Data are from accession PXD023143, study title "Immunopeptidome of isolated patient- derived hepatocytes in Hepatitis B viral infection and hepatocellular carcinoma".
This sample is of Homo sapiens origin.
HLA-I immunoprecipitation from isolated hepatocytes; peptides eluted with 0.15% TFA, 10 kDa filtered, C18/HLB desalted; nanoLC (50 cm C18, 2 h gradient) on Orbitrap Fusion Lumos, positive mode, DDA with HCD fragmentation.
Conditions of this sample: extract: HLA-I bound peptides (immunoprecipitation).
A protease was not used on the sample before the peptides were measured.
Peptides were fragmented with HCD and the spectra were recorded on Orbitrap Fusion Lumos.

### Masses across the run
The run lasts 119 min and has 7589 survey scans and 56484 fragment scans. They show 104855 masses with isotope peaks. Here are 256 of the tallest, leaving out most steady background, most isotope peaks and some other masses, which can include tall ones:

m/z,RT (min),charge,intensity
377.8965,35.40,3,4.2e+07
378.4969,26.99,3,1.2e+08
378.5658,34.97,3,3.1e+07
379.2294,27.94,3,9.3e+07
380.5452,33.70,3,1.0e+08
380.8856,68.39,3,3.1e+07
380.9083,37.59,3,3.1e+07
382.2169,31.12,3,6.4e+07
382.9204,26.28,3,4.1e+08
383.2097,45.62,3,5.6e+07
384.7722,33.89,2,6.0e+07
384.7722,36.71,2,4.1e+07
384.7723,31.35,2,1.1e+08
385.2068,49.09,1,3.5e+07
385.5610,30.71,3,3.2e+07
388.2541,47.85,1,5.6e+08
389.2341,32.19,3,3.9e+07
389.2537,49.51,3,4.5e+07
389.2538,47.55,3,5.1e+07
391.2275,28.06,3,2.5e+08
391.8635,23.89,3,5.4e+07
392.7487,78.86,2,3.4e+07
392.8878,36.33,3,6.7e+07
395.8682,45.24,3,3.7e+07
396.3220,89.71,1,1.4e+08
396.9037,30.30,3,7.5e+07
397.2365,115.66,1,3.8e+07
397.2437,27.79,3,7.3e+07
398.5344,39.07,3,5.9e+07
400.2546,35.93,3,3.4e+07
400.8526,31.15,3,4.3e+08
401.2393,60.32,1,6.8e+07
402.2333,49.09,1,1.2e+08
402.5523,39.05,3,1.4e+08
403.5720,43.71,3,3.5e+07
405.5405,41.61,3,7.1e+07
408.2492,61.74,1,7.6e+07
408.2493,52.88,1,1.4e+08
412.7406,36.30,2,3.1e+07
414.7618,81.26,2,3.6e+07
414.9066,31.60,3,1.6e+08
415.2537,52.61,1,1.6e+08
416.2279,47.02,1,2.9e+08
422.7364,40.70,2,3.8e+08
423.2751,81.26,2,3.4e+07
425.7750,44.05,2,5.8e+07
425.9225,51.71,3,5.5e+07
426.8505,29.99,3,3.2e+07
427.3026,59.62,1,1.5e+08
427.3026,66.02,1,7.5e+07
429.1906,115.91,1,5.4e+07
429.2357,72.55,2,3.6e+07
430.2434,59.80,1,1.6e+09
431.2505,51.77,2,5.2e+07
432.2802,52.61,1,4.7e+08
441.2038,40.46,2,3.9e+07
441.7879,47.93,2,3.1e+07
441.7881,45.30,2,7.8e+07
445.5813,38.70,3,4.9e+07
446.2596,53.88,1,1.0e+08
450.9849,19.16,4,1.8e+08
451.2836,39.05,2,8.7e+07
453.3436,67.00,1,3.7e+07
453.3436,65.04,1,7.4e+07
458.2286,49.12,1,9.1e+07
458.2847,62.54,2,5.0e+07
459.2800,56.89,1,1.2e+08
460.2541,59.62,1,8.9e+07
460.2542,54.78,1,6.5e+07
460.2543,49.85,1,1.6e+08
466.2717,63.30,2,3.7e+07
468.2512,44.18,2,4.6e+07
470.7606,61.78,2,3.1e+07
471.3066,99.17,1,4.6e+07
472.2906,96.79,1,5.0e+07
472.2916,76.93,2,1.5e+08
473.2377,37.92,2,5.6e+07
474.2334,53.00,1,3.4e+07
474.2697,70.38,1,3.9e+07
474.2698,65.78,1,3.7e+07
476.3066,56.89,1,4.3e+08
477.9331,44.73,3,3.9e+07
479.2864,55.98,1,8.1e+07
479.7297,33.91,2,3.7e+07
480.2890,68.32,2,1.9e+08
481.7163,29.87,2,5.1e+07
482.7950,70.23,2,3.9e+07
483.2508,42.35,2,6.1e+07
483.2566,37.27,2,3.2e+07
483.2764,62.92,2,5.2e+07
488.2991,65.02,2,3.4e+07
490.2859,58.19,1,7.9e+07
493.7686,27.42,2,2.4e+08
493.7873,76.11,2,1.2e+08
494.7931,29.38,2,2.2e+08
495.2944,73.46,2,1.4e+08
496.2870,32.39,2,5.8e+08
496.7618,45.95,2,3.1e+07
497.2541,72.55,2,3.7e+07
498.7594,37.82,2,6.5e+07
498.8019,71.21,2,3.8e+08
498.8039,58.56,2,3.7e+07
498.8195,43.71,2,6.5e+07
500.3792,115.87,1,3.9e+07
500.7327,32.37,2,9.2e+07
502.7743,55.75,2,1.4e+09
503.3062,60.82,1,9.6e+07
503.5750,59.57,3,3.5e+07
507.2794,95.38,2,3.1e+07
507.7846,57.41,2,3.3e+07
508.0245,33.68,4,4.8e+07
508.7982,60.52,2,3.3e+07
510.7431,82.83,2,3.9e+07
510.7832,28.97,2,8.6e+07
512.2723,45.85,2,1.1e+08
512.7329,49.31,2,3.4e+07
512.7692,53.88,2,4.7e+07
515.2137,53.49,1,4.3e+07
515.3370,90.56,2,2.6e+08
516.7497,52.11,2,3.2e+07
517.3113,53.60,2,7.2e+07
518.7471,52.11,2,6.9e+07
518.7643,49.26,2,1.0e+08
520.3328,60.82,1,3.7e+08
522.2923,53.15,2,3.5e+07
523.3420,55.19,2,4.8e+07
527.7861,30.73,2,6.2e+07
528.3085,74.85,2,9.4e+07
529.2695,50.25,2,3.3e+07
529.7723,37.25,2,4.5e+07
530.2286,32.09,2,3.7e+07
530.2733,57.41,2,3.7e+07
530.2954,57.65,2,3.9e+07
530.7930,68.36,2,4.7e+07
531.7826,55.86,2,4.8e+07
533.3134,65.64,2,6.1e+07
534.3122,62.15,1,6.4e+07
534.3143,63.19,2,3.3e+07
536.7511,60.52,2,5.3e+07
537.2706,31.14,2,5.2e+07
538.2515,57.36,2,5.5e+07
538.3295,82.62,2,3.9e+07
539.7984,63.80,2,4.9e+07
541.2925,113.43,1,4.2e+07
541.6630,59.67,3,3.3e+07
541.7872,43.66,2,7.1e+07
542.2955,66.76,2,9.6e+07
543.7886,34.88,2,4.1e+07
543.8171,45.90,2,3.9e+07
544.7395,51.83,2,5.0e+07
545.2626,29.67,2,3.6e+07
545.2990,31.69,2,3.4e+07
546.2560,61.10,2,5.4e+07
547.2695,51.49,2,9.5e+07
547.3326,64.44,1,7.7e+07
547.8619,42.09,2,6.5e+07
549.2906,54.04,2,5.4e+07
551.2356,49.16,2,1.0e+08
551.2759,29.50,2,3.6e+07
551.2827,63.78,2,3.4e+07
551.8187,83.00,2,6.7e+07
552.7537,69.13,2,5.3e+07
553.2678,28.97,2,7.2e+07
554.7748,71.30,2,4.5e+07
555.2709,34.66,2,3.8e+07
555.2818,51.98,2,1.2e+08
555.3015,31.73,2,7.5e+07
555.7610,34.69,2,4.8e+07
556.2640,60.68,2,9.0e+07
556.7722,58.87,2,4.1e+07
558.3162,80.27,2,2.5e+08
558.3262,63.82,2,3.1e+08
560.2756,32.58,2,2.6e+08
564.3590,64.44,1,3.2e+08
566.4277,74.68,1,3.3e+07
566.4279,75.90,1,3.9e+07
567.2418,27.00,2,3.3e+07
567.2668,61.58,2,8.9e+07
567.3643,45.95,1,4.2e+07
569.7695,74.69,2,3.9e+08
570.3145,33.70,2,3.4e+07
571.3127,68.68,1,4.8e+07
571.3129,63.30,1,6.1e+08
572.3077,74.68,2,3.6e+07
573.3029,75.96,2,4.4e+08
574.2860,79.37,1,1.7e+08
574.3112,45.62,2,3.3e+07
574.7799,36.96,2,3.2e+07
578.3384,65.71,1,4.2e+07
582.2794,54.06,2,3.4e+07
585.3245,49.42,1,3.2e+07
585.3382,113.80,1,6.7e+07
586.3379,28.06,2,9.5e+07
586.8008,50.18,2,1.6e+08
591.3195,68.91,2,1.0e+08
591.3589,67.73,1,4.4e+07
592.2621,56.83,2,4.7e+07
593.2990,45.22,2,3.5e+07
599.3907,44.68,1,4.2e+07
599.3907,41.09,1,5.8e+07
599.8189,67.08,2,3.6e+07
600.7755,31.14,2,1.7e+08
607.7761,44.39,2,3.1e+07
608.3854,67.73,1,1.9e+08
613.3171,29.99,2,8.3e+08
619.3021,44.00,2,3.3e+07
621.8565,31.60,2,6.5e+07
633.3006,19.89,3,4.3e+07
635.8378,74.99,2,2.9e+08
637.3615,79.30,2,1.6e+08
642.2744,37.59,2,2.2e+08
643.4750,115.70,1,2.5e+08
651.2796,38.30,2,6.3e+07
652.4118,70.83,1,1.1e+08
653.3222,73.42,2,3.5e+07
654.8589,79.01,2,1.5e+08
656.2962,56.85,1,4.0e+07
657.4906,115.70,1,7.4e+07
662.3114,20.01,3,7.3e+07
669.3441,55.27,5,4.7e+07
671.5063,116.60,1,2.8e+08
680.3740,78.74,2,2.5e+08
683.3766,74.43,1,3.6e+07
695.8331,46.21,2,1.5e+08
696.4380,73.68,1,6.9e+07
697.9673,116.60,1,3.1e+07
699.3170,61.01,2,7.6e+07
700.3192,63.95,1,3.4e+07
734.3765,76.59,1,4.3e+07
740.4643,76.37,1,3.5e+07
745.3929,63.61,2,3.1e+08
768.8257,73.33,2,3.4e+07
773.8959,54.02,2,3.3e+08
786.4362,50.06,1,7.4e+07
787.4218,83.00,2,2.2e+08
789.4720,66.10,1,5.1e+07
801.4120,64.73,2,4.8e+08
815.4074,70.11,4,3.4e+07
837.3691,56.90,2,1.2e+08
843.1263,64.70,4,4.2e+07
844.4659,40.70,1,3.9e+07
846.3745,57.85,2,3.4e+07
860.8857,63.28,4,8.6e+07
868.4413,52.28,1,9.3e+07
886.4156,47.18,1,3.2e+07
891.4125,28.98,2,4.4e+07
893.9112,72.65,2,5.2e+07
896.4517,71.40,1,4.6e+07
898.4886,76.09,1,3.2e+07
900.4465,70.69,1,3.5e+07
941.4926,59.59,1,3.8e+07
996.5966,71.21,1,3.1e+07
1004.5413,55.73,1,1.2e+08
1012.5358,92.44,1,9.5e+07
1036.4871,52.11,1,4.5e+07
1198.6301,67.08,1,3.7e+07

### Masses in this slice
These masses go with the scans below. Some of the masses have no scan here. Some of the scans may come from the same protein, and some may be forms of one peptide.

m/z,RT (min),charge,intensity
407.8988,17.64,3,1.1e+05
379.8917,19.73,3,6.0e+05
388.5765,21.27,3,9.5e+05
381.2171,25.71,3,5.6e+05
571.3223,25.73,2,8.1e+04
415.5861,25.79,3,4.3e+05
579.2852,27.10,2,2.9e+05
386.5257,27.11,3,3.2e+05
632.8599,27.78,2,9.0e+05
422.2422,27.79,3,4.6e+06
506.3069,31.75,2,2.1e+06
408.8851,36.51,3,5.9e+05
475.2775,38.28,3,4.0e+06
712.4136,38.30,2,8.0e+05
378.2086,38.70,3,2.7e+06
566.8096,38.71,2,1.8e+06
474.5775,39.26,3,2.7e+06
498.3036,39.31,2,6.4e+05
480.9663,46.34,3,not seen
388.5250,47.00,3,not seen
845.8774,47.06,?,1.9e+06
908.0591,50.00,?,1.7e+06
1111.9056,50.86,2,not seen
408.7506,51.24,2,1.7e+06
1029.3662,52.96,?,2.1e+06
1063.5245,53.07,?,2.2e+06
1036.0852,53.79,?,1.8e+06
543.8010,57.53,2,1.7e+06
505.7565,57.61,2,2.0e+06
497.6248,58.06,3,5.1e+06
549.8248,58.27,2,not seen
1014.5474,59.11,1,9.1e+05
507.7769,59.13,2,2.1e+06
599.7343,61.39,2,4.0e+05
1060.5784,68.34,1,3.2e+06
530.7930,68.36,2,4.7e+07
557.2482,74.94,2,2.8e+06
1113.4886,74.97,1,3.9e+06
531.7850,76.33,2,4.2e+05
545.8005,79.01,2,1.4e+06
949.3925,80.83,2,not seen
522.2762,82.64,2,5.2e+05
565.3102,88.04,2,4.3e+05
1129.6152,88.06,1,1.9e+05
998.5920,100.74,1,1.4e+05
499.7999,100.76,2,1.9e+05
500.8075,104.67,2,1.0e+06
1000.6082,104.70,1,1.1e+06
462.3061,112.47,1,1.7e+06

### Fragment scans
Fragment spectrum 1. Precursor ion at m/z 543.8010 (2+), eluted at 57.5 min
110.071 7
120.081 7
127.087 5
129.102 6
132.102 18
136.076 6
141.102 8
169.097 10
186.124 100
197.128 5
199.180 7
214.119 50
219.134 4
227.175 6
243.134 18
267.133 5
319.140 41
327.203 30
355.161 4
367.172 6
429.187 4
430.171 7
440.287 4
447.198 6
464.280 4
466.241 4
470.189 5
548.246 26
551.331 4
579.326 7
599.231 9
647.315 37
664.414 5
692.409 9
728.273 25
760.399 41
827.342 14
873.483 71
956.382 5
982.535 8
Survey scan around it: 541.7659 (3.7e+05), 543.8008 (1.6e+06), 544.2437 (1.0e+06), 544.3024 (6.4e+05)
Fragment assignments: y2+ = 319.140, y3+ = 447.198, y4+ = 548.246, y5+ = 647.315, y6+ = 760.399, y7+ = 873.483, b2+ = 214.119, b3+ = 327.203, b4+ = 440.287, y3-H2O+ = 429.187, y3-NH3+ = 430.171, a2+ = 186.124, int(LL-CO) = 199.180, int(LL) = 227.175, int(TQH) = 367.172, int(VTQH) = 466.241, immonium H = 110.071, immonium Y = 136.076
Shortlist:
1. NVLLVTQHY, firm
Protein: Tyrosine-protein kinase SYK (SYK, P43405)
Probable second peptide in the scan: DPEQEEVEL, 2+, precursor 544.24. Ions: y1+ = 132.102, b4+ = 470.189, b5+ = 599.231, b6+ = 728.273, b7+ = 827.342, b8+ = 956.382

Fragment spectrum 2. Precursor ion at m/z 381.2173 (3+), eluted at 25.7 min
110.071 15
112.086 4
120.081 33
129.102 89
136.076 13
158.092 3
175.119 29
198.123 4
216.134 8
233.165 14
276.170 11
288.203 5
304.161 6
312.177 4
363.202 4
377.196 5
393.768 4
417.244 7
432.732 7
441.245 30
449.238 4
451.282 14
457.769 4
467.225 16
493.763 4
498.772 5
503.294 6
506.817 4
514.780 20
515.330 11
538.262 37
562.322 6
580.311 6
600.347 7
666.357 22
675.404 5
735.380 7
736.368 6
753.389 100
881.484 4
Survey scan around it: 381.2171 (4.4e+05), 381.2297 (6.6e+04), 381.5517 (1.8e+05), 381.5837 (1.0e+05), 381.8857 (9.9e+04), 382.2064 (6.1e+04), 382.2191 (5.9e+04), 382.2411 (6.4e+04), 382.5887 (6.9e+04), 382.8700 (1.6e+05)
Fragment assignments: y1+ = 175.119, y2+ = 304.161, y3+ = 467.225, y4+ = 538.262, y5+ = 666.357, y6+ = 753.389, y6++ = 377.196, y7+ = 881.484, y7++ = 441.245, y8++ = 514.780, y1-NH3+ = 158.092, y6-H2O+ = 735.380, y6-NH3+ = 736.368, y7-NH3++ = 432.732, a2+ = 233.165, int(KS-H2O) = 198.123, int(KS) = 216.134, int(FK) = 276.170, int(FKS) = 363.202, immonium R-NH3 = 112.086, immonium F = 120.081, immonium Y = 136.076
Shortlist:
1. LFKSKAYER, firm
Protein: Protein Red (IK, Q13123)

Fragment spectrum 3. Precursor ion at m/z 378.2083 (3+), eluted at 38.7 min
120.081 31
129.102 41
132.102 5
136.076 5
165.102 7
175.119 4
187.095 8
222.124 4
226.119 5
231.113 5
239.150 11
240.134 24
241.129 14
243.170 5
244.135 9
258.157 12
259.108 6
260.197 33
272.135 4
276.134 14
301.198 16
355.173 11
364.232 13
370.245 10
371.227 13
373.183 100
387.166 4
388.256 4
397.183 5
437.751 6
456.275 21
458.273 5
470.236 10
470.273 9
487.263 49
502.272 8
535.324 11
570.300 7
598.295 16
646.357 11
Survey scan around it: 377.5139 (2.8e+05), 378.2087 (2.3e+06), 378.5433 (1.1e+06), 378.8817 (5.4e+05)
Fragment assignments: y1+ = 132.102, y2+ = 260.197, y3+ = 388.256, y4+ = 535.324, b2+ = 258.157, b3+ = 373.183, b3++ = 187.095, b4+ = 470.236, b5+ = 598.295, y2-NH3+ = 243.170, y3-H2O+ = 370.245, y3-NH3+ = 371.227, y5-NH3+ = 646.357, b2-NH3+ = 241.129, b3-H2O+ = 355.173, a5+ = 570.300, int(PQ) = 226.119, int(RD) = 272.135, int(QF) = 276.134, immonium F = 120.081
Shortlist:
1. TRDPQFQKL, firm
Protein: Glucose-6-phosphate isomerase (GPI, P06744)

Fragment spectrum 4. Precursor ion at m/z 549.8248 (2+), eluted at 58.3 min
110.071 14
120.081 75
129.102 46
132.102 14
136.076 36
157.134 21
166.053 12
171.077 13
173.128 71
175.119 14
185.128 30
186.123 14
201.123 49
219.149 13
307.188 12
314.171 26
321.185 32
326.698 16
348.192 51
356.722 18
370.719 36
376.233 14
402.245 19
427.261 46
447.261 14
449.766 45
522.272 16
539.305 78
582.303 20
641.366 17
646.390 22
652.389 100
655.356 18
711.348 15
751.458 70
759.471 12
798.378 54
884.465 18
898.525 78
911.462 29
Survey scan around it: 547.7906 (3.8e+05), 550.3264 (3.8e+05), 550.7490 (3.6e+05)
Fragment assignments: y1+ = 175.119, y3+ = 402.245, y4+ = 539.305, y5+ = 652.389, y5++ = 326.698, y6+ = 751.458, y6++ = 376.233, y7+ = 898.525, y7++ = 449.766, b2+ = 201.123, b3+ = 348.192, b4+ = 447.261, a2+ = 173.128, immonium H = 110.071, immonium F = 120.081
Shortlist:
1. SLFVLHVQR, firm
Protein: Unconventional myosin-Ic (MYO1C, O00159)

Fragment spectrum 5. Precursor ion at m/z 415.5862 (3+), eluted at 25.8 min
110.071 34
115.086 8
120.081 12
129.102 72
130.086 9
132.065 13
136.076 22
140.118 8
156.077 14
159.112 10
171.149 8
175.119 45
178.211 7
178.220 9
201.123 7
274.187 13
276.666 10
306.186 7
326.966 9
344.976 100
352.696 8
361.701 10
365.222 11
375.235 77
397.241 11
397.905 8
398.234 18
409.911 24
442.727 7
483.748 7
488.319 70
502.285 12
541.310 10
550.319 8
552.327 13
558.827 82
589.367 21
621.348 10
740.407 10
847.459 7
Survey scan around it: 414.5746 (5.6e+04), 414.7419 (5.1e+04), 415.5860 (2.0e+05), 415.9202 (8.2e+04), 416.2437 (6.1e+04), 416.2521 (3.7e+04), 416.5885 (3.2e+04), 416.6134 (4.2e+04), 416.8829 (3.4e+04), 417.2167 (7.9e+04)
Fragment assignments: y1+ = 175.119, y2+ = 274.187, y3+ = 375.235, y4+ = 488.319, y5+ = 589.367, y8+ = 847.459, y9++ = 502.285, y10++ = 558.827, y10-NH3++ = 550.319, b5-NH3+ = 552.327, b5-NH3++ = 276.666, b7-NH3+ = 740.407, precursor-NH3+++ = 409.911, int(TV) = 201.123
Shortlist:
1. KLRGNSTLTVR, firm
Protein: Myotubularin-related protein 13 (SBF2, Q86WG5)

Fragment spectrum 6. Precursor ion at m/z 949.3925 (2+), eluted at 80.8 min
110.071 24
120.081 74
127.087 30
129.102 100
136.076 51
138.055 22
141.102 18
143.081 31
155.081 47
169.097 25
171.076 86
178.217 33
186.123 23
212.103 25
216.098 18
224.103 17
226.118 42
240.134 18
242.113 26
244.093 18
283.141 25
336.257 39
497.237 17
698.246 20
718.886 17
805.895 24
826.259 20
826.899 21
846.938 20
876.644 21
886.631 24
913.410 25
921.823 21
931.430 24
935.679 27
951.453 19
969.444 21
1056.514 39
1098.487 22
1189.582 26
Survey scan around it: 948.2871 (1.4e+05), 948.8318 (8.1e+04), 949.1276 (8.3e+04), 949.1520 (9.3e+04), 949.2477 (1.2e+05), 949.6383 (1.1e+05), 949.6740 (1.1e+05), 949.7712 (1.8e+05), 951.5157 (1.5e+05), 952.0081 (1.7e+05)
Fragment assignments: nothing assigned
Shortlist: unknown

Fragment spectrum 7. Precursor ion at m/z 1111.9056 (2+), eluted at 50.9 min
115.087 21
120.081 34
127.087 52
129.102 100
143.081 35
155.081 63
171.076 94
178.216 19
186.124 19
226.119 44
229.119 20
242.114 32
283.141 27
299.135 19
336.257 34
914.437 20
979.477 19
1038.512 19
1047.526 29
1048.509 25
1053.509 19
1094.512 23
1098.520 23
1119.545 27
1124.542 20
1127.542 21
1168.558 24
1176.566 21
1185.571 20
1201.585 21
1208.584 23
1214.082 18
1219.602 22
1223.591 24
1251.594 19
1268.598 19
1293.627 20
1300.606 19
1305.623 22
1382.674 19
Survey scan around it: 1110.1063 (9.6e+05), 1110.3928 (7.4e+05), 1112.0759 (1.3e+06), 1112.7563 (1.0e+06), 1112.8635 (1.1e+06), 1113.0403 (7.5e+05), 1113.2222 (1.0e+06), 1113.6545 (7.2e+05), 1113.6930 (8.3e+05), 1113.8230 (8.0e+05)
Fragment assignments: nothing assigned
Shortlist: no peptide assigned

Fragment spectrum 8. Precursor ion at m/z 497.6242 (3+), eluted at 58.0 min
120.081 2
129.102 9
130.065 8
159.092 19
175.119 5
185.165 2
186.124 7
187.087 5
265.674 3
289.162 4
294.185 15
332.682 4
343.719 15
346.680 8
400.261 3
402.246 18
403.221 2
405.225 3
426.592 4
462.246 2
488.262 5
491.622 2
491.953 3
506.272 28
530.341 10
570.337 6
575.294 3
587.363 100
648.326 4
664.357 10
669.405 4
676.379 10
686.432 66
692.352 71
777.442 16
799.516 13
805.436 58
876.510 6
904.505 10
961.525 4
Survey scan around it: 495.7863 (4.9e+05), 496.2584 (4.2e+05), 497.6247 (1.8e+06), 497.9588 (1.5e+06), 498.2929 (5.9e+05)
Fragment assignments: y1+ = 175.119, y2+ = 289.162, y3+ = 402.246, y4+ = 530.341, y4++ = 265.674, y5+ = 587.363, y5++ = 294.185, y6+ = 686.432, y6++ = 343.719, y7+ = 799.516, y7++ = 400.261, b3+ = 405.225, b4+ = 506.272, b5+ = 692.352, b5++ = 346.680, b6+ = 805.436, b6++ = 403.221, b7+ = 904.505, b8+ = 961.525, y5-NH3+ = 570.337, y6-NH3+ = 669.405, b4-H2O+ = 488.262, a5+ = 664.357, a6+ = 777.442, a7+ = 876.510, precursor-H2O+++ = 491.622, precursor-NH3+++ = 491.953, int(GK) = 186.124, immonium F = 120.081, immonium W = 159.092
Shortlist:
1. RTFTWLVGKINR, firm
Protein: Unconventional myosin-Ic (MYO1C, O00159)

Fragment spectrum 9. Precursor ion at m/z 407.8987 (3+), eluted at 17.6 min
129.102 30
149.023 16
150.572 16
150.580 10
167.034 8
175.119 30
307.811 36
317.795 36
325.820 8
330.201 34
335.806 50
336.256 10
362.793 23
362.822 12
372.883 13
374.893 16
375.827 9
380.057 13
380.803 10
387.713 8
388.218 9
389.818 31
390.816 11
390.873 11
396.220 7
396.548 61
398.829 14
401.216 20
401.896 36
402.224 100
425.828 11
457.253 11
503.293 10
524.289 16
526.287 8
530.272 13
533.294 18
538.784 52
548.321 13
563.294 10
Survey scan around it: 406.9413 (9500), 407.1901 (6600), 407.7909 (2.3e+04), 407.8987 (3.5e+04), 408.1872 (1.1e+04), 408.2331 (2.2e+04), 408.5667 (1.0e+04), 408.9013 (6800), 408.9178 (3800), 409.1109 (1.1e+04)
Fragment assignments: y1+ = 175.119, y4+ = 503.293, y5++ = 330.201, y6++ = 387.713, b4+ = 563.294, b8++ = 524.289, y7-NH3++ = 457.253, y8-NH3++ = 538.784, precursor-H2O+++ = 401.896, precursor-NH3+++ = 402.224
Shortlist:
1. KYRDRAKER, firm
Protein: Protein Red (IK, Q13123)

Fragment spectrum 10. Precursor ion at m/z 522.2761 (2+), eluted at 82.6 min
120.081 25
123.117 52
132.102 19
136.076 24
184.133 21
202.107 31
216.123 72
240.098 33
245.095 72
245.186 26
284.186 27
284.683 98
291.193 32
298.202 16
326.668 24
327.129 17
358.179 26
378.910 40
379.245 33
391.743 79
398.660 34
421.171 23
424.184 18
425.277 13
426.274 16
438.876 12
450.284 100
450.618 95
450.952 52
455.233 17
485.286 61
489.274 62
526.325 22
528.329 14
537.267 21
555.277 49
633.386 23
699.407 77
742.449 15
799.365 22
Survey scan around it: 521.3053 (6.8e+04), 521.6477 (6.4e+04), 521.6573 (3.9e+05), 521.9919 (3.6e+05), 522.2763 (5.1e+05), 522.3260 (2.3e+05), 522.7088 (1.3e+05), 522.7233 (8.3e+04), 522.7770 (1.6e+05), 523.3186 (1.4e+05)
Fragment assignments: y1+ = 132.102, y2+ = 245.186, y4+ = 489.274, y6+ = 699.407, b5+ = 555.277, b7+ = 799.365, y4-CH4SO+ = 425.277, b2-H2O+ = 240.098, b3-H2O+ = 327.129, b4-H2O+ = 424.184, b5-H2O+ = 537.267, int(LPM[+15.9949]) = 358.179, int(PLPM[+15.9949]) = 455.233
Shortlist:
1. EQSPLPM[+15.9949]LL, firm
Protein: Symplekin (SYMPK, Q92797)

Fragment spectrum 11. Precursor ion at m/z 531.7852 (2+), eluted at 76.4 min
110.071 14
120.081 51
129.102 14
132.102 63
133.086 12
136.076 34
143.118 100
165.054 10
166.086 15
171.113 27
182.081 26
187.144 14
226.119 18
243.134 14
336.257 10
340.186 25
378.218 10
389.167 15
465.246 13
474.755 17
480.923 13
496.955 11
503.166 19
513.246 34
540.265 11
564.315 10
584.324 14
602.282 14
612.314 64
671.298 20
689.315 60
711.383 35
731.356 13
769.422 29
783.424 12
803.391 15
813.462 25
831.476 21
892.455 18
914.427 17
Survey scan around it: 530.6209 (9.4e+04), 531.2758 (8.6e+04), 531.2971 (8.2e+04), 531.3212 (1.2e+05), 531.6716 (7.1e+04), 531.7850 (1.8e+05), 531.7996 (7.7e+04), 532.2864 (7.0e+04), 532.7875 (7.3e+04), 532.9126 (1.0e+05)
Fragment assignments: y1+ = 182.081, y7+ = 892.455, b2+ = 171.113, a2+ = 143.118, int(DIHV) = 465.246, int(FDIH) = 513.246, immonium H = 110.071, immonium F = 120.081, immonium Y = 136.076
Shortlist:
1. AVFDIHVVY, good
Protein: Receptor-type tyrosine-protein phosphatase eta (PTPRJ, Q12913)

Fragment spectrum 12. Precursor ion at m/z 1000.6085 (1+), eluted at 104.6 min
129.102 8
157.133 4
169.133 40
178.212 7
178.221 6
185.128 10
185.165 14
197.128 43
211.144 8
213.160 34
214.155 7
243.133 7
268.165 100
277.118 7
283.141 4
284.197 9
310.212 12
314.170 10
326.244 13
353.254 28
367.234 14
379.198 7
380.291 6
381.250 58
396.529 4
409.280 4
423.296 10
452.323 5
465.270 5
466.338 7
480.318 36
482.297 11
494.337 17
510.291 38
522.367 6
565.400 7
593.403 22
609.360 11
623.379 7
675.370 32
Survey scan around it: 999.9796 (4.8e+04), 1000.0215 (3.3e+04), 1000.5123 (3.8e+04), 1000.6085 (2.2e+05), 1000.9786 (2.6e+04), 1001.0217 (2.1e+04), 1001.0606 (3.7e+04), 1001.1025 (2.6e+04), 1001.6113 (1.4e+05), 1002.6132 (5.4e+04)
Fragment assignments: y6+ = 675.370, b2+ = 213.160, b3+ = 326.244, b4+ = 423.296, b5+ = 522.367, b6+ = 593.403, y2-H2O+ = 277.118, a2+ = 185.165
Shortlist:
1. VLLPVALEF, firm
Protein: Protein deacetylase HDAC6 (HDAC6, Q9UBN7)

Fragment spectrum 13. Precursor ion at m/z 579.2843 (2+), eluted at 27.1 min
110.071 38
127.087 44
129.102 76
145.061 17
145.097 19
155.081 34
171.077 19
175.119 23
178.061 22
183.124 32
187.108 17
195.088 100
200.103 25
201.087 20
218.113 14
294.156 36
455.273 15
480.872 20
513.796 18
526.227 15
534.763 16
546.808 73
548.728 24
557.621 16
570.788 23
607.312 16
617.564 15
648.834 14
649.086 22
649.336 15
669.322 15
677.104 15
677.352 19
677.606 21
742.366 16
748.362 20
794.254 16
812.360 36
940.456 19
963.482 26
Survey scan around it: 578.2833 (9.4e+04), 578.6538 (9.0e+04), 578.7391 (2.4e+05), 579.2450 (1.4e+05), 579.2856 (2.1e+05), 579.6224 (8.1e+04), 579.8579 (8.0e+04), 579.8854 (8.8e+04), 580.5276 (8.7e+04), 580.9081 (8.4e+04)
Fragment assignments: y2+ = 218.113, y8+ = 963.482, b2+ = 195.088, b3+ = 294.156, b7+ = 812.360, b8+ = 940.456, b9++ = 534.763, y2-H2O+ = 200.103, y2-NH3+ = 201.087, b7-CH4SO+ = 748.362, immonium H = 110.071
Shortlist:
1. GHVEEM[+15.9949]LKQA, firm
Protein: Acyl-CoA synthetase short-chain family member 3, mitochondrial (ACSS3, Q9H6R3)

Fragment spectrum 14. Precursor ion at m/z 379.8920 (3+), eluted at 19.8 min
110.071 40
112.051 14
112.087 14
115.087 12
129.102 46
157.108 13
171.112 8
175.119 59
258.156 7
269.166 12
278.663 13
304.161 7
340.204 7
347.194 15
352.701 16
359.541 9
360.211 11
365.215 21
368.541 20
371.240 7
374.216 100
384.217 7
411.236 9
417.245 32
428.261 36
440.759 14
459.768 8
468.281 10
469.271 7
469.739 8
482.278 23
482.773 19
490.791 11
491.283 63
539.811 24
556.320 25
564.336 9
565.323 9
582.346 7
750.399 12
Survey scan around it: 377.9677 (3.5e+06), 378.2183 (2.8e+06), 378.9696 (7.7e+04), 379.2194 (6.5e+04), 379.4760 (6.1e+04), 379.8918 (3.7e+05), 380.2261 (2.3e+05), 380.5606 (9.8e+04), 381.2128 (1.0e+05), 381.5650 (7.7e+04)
Fragment assignments: y1+ = 175.119, y2+ = 304.161, y3+ = 417.245, y6++ = 384.217, y7++ = 440.759, y8++ = 491.283, b2+ = 258.156, b3+ = 371.240, b4+ = 428.261, b5+ = 565.323, b8++ = 482.278, y1-H2O+ = 157.108, y4-NH3+ = 556.320, y4-NH3++ = 278.663, y5-NH3++ = 347.194, y6-NH3+ = 750.399, y8-NH3++ = 482.773, b4-NH3+ = 411.236, b6-NH3++ = 352.701, precursor-NH3+++ = 374.216, int(LG) = 171.112, immonium H = 110.071, immonium R-NH3 = 112.087
Shortlist:
1. RTLGHRLER, firm
Protein: Chondroitin sulfate synthase 2 (CHPF, Q8IZ52)

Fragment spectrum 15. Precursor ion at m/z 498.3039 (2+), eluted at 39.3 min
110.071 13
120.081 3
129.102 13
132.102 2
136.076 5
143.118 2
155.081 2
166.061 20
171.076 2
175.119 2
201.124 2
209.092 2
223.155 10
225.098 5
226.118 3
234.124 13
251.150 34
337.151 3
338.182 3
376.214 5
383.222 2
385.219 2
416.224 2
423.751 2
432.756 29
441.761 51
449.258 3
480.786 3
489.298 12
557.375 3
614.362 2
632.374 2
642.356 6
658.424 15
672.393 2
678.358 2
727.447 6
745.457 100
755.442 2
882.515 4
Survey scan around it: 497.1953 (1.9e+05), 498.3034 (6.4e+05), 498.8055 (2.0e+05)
Fragment assignments: y1+ = 132.102, y5+ = 557.375, y6+ = 658.424, y7+ = 745.457, y8+ = 882.515, y8++ = 441.761, b2+ = 251.150, b3+ = 338.182, b7++ = 383.222, b8++ = 432.756, y7-H2O+ = 727.447, b8-H2O++ = 423.751, a2+ = 223.155, precursor-H2O++ = 489.298, int(HS) = 225.098, int(STAR) = 416.224, immonium H = 110.071
Shortlist:
1. IHSTARVVL, firm
Protein: Signal-regulatory protein beta-1 (SIRPB1, O00241)

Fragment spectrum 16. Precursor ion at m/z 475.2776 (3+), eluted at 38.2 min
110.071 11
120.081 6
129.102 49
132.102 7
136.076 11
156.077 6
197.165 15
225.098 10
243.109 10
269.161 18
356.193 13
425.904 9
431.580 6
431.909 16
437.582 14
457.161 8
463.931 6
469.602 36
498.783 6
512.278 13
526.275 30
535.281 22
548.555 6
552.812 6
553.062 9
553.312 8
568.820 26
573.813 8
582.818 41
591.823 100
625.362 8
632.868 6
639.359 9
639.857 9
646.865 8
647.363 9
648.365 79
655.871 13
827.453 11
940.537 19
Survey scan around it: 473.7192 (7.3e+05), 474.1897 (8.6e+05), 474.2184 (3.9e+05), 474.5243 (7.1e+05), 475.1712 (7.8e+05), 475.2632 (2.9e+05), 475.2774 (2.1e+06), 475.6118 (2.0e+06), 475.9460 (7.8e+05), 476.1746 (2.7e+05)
Fragment assignments: y1+ = 132.102, y2+ = 269.161, y3+ = 356.193, y8++ = 498.783, y9++ = 591.823, y10++ = 648.365, b6+ = 827.453, b7+ = 940.537, b10++ = 646.865, y9-H2O++ = 582.818, y10-H2O++ = 639.359, y10-NH3++ = 639.857, precursor-NH3+++ = 469.602, int(SH) = 225.098, immonium H = 110.071, b10++ isotope = 647.363
Shortlist:
1. KLWERNIKSHL, firm
Protein: PEST proteolytic signal-containing nuclear protein (PCNP, Q8WW12)

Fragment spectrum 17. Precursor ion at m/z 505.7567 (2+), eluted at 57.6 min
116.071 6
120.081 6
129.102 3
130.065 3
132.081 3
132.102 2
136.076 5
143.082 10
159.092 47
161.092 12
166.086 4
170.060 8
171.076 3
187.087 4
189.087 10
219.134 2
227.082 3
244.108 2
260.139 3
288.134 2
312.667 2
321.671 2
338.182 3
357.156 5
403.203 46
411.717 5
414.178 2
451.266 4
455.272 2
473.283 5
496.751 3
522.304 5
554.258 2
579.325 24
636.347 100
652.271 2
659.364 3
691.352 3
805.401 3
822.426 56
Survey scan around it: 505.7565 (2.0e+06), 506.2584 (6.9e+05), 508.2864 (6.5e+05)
Fragment assignments: y2+ = 338.182, y3+ = 451.266, y4+ = 522.304, y5+ = 579.325, y6+ = 636.347, y7+ = 822.426, y7++ = 411.717, b2+ = 189.087, y7-NH3+ = 805.401, y7-NH3++ = 403.203, b2-H2O+ = 171.076, b3-H2O+ = 357.156, b4-H2O+ = 414.178, a2+ = 161.092, precursor-H2O++ = 496.751, int(WG) = 244.108, int(TW-CO) = 260.139, int(TW) = 288.134, immonium Y = 136.076, immonium W = 159.092
Shortlist:
1. STWGGALRY, firm
Protein: Mevalonate kinase (MVK, Q03426)

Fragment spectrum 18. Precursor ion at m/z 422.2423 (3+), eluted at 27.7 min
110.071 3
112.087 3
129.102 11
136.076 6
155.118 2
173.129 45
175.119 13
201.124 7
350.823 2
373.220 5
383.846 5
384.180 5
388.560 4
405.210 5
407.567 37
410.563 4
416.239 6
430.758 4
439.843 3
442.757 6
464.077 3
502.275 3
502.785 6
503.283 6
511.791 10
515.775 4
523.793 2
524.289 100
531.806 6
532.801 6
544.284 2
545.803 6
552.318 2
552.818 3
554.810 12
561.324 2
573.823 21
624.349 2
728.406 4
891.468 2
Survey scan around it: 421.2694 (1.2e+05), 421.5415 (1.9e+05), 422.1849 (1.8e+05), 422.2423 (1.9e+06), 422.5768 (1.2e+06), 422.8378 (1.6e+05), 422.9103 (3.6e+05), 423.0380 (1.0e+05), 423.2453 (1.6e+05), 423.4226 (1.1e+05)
Fragment assignments: y1+ = 175.119, y3+ = 405.210, y6++ = 373.220, y8++ = 532.801, y9+++ = 388.560, b2+ = 201.124, b7++ = 430.758, b9++ = 545.803, y4-NH3+ = 544.284, y6-NH3+ = 728.406, y7-NH3++ = 442.757, y8-H2O++ = 523.793, y8-NH3++ = 524.289, y9-NH3++ = 573.823, b4-H2O+ = 502.275, a2+ = 173.129, precursor-H2O+++ = 416.239, immonium R-NH3 = 112.087, immonium Y = 136.076
Shortlist:
1. TVYRALRTER, good
Protein: Unconventional myosin-Ic (MYO1C, O00159)

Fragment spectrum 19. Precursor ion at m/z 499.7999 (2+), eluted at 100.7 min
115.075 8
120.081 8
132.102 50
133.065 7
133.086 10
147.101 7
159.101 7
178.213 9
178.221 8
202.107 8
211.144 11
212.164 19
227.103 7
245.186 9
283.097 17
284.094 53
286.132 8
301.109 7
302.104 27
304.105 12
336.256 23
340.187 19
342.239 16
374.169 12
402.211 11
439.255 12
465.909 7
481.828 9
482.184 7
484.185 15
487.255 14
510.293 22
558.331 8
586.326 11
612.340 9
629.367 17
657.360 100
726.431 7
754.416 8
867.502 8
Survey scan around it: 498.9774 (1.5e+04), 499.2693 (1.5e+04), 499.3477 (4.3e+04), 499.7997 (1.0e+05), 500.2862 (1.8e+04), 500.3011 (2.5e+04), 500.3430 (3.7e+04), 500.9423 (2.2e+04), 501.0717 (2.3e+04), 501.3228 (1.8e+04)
Fragment assignments: y1+ = 132.102, y2+ = 245.186, y3+ = 342.239, b3+ = 374.169, b4+ = 487.255, b5+ = 586.326, b6+ = 657.360, b7+ = 754.416, b8+ = 867.502, a5+ = 558.331, a6+ = 629.367, int(PEI) = 340.187, int(PEIV) = 439.255, int(PEIVA) = 510.293, immonium F = 120.081
Shortlist:
1. FPEIVAPLL, firm
Protein: Mevalonate kinase (MVK, Q03426)

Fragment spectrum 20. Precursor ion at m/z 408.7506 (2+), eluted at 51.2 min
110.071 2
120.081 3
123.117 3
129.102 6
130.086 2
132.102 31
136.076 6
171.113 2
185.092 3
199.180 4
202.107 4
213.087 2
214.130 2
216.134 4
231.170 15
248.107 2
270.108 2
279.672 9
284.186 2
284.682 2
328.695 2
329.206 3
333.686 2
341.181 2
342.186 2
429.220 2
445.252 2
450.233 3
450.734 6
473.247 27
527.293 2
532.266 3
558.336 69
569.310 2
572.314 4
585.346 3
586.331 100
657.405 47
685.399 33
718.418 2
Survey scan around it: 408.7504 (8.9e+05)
Fragment assignments: y1+ = 132.102, y2+ = 231.170, b2+ = 214.130, b5+ = 473.247, b6+ = 586.331, b7+ = 685.399, b6-NH3+ = 569.310, a5+ = 445.252, a6+ = 558.336, a7+ = 657.405, int(GI) = 171.113
Shortlist:
1. GRTTGIVL, good
Protein: Actin, alpha cardiac muscle 1 (ACTC1, P68032) (or a close relative)

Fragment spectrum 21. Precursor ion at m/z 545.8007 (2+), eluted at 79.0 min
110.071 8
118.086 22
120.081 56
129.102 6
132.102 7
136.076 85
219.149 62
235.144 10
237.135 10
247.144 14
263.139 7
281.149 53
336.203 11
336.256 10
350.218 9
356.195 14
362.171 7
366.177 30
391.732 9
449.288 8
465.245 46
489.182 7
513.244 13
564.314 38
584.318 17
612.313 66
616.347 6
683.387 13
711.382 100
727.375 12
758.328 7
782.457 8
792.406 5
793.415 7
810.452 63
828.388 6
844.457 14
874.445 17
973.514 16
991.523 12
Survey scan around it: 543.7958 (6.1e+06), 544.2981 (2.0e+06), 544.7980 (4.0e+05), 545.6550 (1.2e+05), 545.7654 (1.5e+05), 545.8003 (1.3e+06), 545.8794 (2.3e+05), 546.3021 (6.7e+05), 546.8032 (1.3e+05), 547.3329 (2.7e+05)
Fragment assignments: y1+ = 118.086, y2+ = 281.149, y5+ = 616.347, y7+ = 844.457, y8+ = 991.523, b2+ = 247.144, b3+ = 362.171, b5+ = 612.313, b6+ = 711.382, b6++ = 356.195, b7+ = 810.452, b8+ = 973.514, y2-H2O+ = 263.139, a2+ = 219.149, a5+ = 584.318, a6+ = 683.387, a7+ = 782.457, int(HV) = 237.135, int(HVV) = 336.203, int(IHV) = 350.218, int(DIH) = 366.177, int(IHVV) = 449.288, int(DIHV) = 465.245, int(FDIH) = 513.244, immonium H = 110.071, immonium F = 120.081, immonium Y = 136.076
Shortlist:
1. VFDIHVVYV, firm
Protein: Receptor-type tyrosine-protein phosphatase eta (PTPRJ, Q12913)

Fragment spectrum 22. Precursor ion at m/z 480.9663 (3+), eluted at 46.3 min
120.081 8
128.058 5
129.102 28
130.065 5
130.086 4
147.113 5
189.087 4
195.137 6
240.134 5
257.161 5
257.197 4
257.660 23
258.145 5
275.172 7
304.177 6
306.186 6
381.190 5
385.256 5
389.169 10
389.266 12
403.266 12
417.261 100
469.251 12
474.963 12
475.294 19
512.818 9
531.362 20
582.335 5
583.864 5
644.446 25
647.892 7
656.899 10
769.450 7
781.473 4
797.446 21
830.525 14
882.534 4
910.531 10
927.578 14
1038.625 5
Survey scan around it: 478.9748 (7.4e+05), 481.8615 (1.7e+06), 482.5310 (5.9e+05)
Fragment assignments: y1+ = 147.113, y2+ = 275.172, y3+ = 403.266, y4+ = 531.362, y5+ = 644.446, y6+ = 830.525, y7+ = 927.578, y8++ = 512.818, b2+ = 304.177, b3+ = 417.261, b4++ = 257.660, b5++ = 306.186, b6+ = 797.446, b7+ = 910.531, b8+ = 1038.625, b9++ = 583.864, b10++ = 647.892, y1-H2O+ = 129.102, y1-NH3+ = 130.086, y2-H2O+ = 257.161, y2-NH3+ = 258.145, y3-H2O+ = 385.256, a3+ = 389.266, a6+ = 769.450, a7+ = 882.534, precursor-H2O+++ = 474.963, precursor-NH3+++ = 475.294, int(KK) = 257.197, int(PPW) = 381.190, int(PWLKKQ) = 781.473, immonium F = 120.081
Shortlist:
1. RFIPPWLKKQK, firm
Protein: Band 4.1-like protein 2 (EPB41L2, O43491)

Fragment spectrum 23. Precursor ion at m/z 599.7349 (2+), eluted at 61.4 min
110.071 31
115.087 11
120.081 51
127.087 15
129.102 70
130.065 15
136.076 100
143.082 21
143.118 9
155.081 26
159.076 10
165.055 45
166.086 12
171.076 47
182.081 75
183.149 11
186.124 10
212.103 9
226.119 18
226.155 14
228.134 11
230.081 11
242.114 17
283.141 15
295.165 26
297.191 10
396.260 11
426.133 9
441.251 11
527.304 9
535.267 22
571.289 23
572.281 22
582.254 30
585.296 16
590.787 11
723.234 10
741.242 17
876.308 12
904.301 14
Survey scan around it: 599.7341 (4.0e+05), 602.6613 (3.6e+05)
Fragment assignments: y1+ = 182.081, y2+ = 295.165, b3+ = 426.133, b6+ = 741.242, b7+ = 904.301, b6-H2O+ = 723.234, a7+ = 876.308, immonium Y = 136.076
Shortlist:
1. YM[+15.9949]DEEGYLY, firm
Protein: Acyl-CoA synthetase short-chain family member 3, mitochondrial (ACSS3, Q9H6R3)

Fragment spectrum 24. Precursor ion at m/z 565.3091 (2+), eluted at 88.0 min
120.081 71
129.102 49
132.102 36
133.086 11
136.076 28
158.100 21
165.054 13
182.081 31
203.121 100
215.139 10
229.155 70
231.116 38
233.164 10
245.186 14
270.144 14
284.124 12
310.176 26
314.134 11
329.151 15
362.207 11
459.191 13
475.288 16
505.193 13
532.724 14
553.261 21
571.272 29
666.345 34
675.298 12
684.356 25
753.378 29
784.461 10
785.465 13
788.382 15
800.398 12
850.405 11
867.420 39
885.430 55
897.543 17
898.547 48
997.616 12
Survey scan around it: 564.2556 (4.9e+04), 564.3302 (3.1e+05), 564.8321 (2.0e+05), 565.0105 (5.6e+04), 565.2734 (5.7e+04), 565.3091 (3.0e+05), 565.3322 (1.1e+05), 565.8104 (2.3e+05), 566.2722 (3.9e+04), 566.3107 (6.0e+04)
Fragment assignments: y1+ = 132.102, y2+ = 245.186, b3+ = 314.134, b6+ = 571.272, b7+ = 684.356, b9+ = 885.430, b6-H2O+ = 553.261, b7-H2O+ = 666.345, b8-H2O+ = 753.378, b9-H2O+ = 867.420
Shortlist:
1. TPDIGSISNLL, firm
Protein: Histone-lysine N-methyltransferase 2A (KMT2A, Q03164)

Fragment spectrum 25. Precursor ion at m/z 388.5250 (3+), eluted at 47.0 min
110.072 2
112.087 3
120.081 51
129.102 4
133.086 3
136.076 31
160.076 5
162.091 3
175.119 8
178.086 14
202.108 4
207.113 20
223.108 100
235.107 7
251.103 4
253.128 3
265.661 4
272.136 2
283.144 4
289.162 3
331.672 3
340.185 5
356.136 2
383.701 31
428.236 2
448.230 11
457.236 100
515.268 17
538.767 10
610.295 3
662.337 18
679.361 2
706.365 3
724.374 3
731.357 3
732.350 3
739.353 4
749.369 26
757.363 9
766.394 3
Fragment assignments: y1+ = 175.119, y2+ = 289.162, y5+ = 679.361, y5++ = 340.185, y6+ = 766.394, y6++ = 383.701, y7++ = 457.236, y8++ = 538.767, b2+ = 251.103, y2-NH3+ = 272.136, y3-NH3+ = 428.236, y4-NH3+ = 515.268, y5-NH3+ = 662.337, y5-NH3++ = 331.672, y6-NH3+ = 749.369, y7-H2O++ = 448.230, a2+ = 223.108, int(FS-CO) = 207.113, int(FS) = 235.107, immonium R-NH3 = 112.087, immonium F = 120.081, immonium Y = 136.076
Shortlist:
1. SYFSFSRNR, firm
Protein: DNA-(apurinic or apyrimidinic site) endonuclease 2 (APEX2, Q9UBZ4)

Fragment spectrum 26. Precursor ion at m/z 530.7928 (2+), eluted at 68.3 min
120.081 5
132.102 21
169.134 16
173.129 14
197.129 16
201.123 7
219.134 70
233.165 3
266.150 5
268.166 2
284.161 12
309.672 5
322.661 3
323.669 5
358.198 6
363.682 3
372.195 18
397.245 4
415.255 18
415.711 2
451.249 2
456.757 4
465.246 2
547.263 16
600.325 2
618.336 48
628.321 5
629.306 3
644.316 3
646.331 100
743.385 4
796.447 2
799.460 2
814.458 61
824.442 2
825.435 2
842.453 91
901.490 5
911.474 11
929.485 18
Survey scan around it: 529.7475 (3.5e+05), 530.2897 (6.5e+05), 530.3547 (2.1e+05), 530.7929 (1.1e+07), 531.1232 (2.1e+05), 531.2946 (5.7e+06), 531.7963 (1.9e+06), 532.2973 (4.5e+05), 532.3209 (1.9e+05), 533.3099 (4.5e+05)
Fragment assignments: y1+ = 132.102, y2+ = 219.134, y4+ = 415.255, b4+ = 547.263, b5+ = 646.331, b5++ = 323.669, b6+ = 743.385, b6++ = 372.195, b7+ = 842.453, b8+ = 929.485, b8++ = 465.246, y2-H2O+ = 201.123, y4-H2O+ = 397.245, b5-H2O+ = 628.321, b5-NH3+ = 629.306, b6-NH3++ = 363.682, b7-H2O+ = 824.442, b8-H2O+ = 911.474, a5+ = 618.336, a7+ = 814.458, a8+ = 901.490, int(VP-CO) = 169.134, int(VP) = 197.129, int(PVS-H2O) = 266.150, int(PVS) = 284.161, immonium F = 120.081
Shortlist:
1. ERFNVPVSL, firm
Protein: SAP domain-containing ribonucleoprotein (SARNP, P82979)

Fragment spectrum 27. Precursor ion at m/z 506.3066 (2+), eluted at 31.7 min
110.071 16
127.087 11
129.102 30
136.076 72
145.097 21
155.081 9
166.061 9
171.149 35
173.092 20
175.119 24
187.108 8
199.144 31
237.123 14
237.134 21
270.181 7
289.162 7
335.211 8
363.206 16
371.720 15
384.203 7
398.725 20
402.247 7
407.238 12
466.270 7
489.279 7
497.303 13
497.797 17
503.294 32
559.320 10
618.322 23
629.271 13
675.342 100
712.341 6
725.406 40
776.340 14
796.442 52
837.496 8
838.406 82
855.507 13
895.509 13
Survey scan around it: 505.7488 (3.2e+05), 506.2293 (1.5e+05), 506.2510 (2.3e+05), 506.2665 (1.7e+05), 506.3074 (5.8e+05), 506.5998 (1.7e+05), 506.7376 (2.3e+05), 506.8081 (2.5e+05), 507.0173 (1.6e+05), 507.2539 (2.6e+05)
Fragment assignments: y1+ = 175.119, y4+ = 489.279, y6++ = 371.720, y7++ = 407.238, b2+ = 199.144, b3+ = 270.181, b8+ = 837.496, y6-NH3+ = 725.406, y6-NH3++ = 363.206, y7-NH3+ = 796.442, y7-NH3++ = 398.725, y8-NH3+ = 895.509, a2+ = 171.149, precursor-H2O++ = 497.303, precursor-NH3++ = 497.797
Shortlist:
1. VVAPRLNSR, firm
Protein: Unconventional myosin-Ic (MYO1C, O00159)

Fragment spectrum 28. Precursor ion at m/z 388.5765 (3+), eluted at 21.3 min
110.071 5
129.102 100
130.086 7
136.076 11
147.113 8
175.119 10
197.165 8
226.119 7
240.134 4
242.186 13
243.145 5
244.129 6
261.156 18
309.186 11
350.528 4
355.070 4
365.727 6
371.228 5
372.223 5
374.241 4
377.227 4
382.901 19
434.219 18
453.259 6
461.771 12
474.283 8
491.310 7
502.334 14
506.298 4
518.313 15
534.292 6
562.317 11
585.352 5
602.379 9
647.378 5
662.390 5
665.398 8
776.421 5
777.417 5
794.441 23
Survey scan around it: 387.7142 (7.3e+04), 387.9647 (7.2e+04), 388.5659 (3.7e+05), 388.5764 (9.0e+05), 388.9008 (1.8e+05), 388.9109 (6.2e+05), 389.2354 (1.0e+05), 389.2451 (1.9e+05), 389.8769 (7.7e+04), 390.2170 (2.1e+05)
Fragment assignments: y1+ = 147.113, y2+ = 261.156, y4+ = 502.334, y5+ = 665.398, y6+ = 794.441, y7++ = 461.771, y8++ = 518.313, b2+ = 242.186, b5+ = 662.390, y1-H2O+ = 129.102, y1-NH3+ = 130.086, y2-H2O+ = 243.145, y2-NH3+ = 244.129, y3-NH3+ = 372.223, y6-NH3+ = 777.417, y7-NH3++ = 453.259, precursor-NH3+++ = 382.901, int(LKE) = 371.228, int(LKEY) = 534.292, immonium Y = 136.076
Shortlist:
1. KLKEYLKNK, firm
Protein: Vacuolar protein sorting-associated protein 4B (VPS4B, O75351)

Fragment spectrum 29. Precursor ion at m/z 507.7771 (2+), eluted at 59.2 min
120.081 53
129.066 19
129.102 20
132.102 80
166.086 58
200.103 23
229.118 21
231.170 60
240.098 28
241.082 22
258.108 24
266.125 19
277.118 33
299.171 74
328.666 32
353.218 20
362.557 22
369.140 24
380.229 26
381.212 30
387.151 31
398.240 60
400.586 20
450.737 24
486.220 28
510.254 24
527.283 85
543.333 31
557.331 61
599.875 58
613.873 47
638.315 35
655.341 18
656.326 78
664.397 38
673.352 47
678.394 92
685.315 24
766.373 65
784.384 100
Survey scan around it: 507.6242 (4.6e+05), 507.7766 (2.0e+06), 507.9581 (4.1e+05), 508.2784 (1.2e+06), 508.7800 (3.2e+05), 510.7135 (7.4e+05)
Fragment assignments: y1+ = 132.102, y2+ = 231.170, b2+ = 200.103, b3+ = 299.171, b4+ = 398.240, b5+ = 527.283, b6+ = 656.326, b7+ = 784.384, b4-H2O+ = 380.229, b4-NH3+ = 381.212, b5-NH3+ = 510.254, b6-H2O+ = 638.315, b7-H2O+ = 766.373, int(VE) = 229.118, int(EQ-H2O) = 240.098, int(EQ) = 258.108, int(EEQ-H2O) = 369.140, int(EEQ) = 387.151, int(VEEQ) = 486.220
Shortlist:
1. QAVVEEQVL, firm
Protein: Band 4.1-like protein 2 (EPB41L2, O43491)

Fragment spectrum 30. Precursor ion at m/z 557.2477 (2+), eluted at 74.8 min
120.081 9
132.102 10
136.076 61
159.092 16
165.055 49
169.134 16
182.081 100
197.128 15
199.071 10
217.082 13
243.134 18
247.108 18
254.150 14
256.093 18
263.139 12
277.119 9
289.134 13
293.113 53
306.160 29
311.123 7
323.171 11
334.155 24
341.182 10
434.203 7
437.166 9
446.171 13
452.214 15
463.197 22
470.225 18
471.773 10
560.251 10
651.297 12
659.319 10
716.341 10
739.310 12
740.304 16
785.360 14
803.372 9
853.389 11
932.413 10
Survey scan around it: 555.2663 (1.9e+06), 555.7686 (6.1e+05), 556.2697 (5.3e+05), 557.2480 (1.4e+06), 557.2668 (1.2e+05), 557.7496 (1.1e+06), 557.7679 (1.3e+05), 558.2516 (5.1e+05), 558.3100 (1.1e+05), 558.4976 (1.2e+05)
Fragment assignments: y1+ = 182.081, y2+ = 311.123, y6+ = 651.297, b2+ = 334.155, b3+ = 463.197, b4+ = 560.251, b5+ = 659.319, b6+ = 716.341, b7+ = 803.372, b8+ = 932.413, y2-H2O+ = 293.113, y4-H2O+ = 437.166, b7-H2O+ = 785.360, a2+ = 306.160, int(PV-CO) = 169.134, int(PV) = 197.128, int(SE-H2O) = 199.071, int(SE) = 217.082, int(PVG) = 254.150, int(FE) = 277.119, int(PVGS) = 341.182, int(PVGSE) = 470.225, immonium F = 120.081, immonium Y = 136.076, immonium W = 159.092
Shortlist:
1. WFEPVGSEY, firm
Protein: Dimethylglycine dehydrogenase, mitochondrial (DMGDH, Q9UI17)

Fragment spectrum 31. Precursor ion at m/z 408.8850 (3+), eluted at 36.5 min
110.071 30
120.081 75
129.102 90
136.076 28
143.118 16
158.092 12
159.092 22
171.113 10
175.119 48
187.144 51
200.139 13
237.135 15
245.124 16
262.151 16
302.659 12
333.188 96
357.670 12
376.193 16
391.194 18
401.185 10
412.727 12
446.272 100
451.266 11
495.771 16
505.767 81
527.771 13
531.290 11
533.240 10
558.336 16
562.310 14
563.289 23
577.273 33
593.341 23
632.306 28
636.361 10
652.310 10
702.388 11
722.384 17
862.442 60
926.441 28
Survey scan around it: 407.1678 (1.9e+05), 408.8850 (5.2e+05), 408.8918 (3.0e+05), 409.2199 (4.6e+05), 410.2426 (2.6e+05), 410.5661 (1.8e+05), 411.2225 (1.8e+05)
Fragment assignments: y1+ = 175.119, y2+ = 262.151, y3+ = 333.188, y4+ = 446.272, y5+ = 593.341, y6+ = 722.384, y8+ = 926.441, y9++ = 527.771, y10++ = 563.289, b2+ = 171.113, b6+ = 632.306, y1-NH3+ = 158.092, y2-NH3+ = 245.124, y8-CH4SO+ = 862.442, y9-CH4SO++ = 495.771, y10-CH4SO++ = 531.290, a2+ = 143.118, int(AK) = 200.139, immonium F = 120.081
Shortlist:
1. VAKGM[+15.9949]EFLASR, firm
Protein: Vascular endothelial growth factor receptor 2 (KDR, P35968)

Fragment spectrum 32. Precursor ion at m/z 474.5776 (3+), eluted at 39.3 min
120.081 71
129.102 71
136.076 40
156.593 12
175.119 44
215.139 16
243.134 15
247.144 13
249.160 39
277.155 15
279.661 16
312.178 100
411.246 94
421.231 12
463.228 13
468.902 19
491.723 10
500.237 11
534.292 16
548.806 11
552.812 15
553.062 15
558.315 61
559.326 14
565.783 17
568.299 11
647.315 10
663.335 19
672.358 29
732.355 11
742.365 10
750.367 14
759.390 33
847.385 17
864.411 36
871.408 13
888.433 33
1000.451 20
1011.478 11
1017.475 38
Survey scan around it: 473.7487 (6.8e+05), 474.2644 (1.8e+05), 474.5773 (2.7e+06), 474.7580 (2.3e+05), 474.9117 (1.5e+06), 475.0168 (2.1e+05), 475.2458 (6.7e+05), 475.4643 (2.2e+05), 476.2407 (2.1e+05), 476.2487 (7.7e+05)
Fragment assignments: y1+ = 175.119, y2+ = 312.178, y2++ = 156.593, y3+ = 411.246, y4+ = 558.315, y4++ = 279.661, y5+ = 672.358, y6+ = 759.390, y7+ = 888.433, y8+ = 1017.475, y9++ = 565.783, y10++ = 647.315, b4+ = 534.292, b5+ = 663.335, b6+ = 750.367, b7+ = 864.411, b8+ = 1011.478, y6-NH3+ = 742.365, y7-NH3+ = 871.408, y8-NH3+ = 1000.451, y8-H2O++ = 500.237, b6-H2O+ = 732.355, b7-NH3+ = 847.385, precursor-NH3+++ = 468.902, int(LE-CO) = 215.139, int(LE) = 243.134, int(FV) = 247.144, int(YL-CO) = 249.160, int(YL) = 277.155, immonium F = 120.081, immonium Y = 136.076
Shortlist:
1. KYLEESNFVHR, firm
Protein: Tyrosine-protein kinase SYK (SYK, P43405)

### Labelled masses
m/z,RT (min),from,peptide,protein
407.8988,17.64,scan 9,KYRDRAKER,IK
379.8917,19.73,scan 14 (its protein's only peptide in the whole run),RTLGHRLER,CHPF (rests on one peptide)
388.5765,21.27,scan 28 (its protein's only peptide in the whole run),KLKEYLKNK,VPS4B (rests on one peptide)
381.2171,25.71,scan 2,LFKSKAYER,IK
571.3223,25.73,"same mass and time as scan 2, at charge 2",LFKSKAYER,IK
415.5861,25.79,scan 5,KLRGNSTLTVR,SBF2
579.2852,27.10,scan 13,GHVEEM[+15.9949]LKQA,ACSS3
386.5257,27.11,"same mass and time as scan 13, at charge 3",GHVEEM[+15.9949]LKQA,ACSS3
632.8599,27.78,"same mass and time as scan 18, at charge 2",TVYRALRTER,MYO1C
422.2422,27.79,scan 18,TVYRALRTER,MYO1C
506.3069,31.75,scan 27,VVAPRLNSR,MYO1C
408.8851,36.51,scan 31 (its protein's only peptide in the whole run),VAKGM[+15.9949]EFLASR,KDR (rests on one peptide)
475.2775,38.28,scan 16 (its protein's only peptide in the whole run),KLWERNIKSHL,PCNP (rests on one peptide)
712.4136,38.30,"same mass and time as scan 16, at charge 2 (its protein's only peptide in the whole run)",KLWERNIKSHL,PCNP (rests on one peptide)
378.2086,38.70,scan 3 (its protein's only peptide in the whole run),TRDPQFQKL,GPI (rests on one peptide)
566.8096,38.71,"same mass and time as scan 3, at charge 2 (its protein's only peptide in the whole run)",TRDPQFQKL,GPI (rests on one peptide)
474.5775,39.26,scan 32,KYLEESNFVHR,SYK
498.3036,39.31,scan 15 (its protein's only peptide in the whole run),IHSTARVVL,SIRPB1 (rests on one peptide)
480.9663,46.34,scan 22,RFIPPWLKKQK,EPB41L2
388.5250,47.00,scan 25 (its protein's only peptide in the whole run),SYFSFSRNR,APEX2 (rests on one peptide)
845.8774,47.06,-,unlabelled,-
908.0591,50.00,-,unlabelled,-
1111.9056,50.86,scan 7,unlabelled,-
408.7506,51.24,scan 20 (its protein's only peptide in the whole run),GRTTGIVL,ACTC1 (or a close relative) (rests on one peptide)
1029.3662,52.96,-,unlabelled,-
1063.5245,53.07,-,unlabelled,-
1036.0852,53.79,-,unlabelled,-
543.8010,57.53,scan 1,NVLLVTQHY,SYK
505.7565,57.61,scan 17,STWGGALRY,MVK
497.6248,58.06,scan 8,RTFTWLVGKINR,MYO1C
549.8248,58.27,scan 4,SLFVLHVQR,MYO1C
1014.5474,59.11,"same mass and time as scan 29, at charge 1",QAVVEEQVL,EPB41L2
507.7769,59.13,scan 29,QAVVEEQVL,EPB41L2
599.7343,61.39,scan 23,YM[+15.9949]DEEGYLY,ACSS3
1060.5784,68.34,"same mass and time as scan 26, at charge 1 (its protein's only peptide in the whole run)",ERFNVPVSL,SARNP (rests on one peptide)
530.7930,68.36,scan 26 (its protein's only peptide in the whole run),ERFNVPVSL,SARNP (rests on one peptide)
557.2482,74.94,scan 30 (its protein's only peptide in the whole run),WFEPVGSEY,DMGDH (rests on one peptide)
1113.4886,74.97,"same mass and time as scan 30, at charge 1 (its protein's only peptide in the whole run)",WFEPVGSEY,DMGDH (rests on one peptide)
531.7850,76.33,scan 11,AVFDIHVVY,PTPRJ
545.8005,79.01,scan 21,VFDIHVVYV,PTPRJ
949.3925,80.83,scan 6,unlabelled,-
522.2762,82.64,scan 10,EQSPLPM[+15.9949]LL,SYMPK
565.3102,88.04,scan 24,TPDIGSISNLL,KMT2A
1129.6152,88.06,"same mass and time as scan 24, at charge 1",TPDIGSISNLL,KMT2A
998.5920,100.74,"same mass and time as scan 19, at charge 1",FPEIVAPLL,MVK
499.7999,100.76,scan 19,FPEIVAPLL,MVK
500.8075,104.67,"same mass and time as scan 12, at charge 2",VLLPVALEF,HDAC6
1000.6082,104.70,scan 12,VLLPVALEF,HDAC6
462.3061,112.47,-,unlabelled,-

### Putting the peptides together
- Scans 1 and 32: 2 peptides of Tyrosine-protein kinase SYK (SYK, P43405). These scans cover residues 483-493 and 499-507 of its 635 residues.
- Scans 2 and 9: 2 peptides of Protein Red (IK, Q13123). These scans cover residues 98-106 and 220-228 of its 557 residues.
- Scans 4, 8, 18 and 27: 4 peptides of Unconventional myosin-Ic (MYO1C, O00159). These scans cover residues 122-131, 388-399, 975-983 and 1055-1063 of its 1063 residues.
- Scans 11 and 21: 2 peptides of Receptor-type tyrosine-protein phosphatase eta (PTPRJ, Q12913). These scans cover residues 542-551 of its 1337 residues.
- Scans 13 and 23: 2 peptides of Acyl-CoA synthetase short-chain family member 3, mitochondrial (ACSS3, Q9H6R3). These scans cover residues 542-550 and 677-686 of its 686 residues.
- Scans 17 and 19: 2 peptides of Mevalonate kinase (MVK, Q03426). These scans cover residues 208-216 and 257-265 of its 396 residues.
- Scans 22 and 29: 2 peptides of Band 4.1-like protein 2 (EPB41L2, O43491). These scans cover residues 76-86 and 104-112 of its 1005 residues.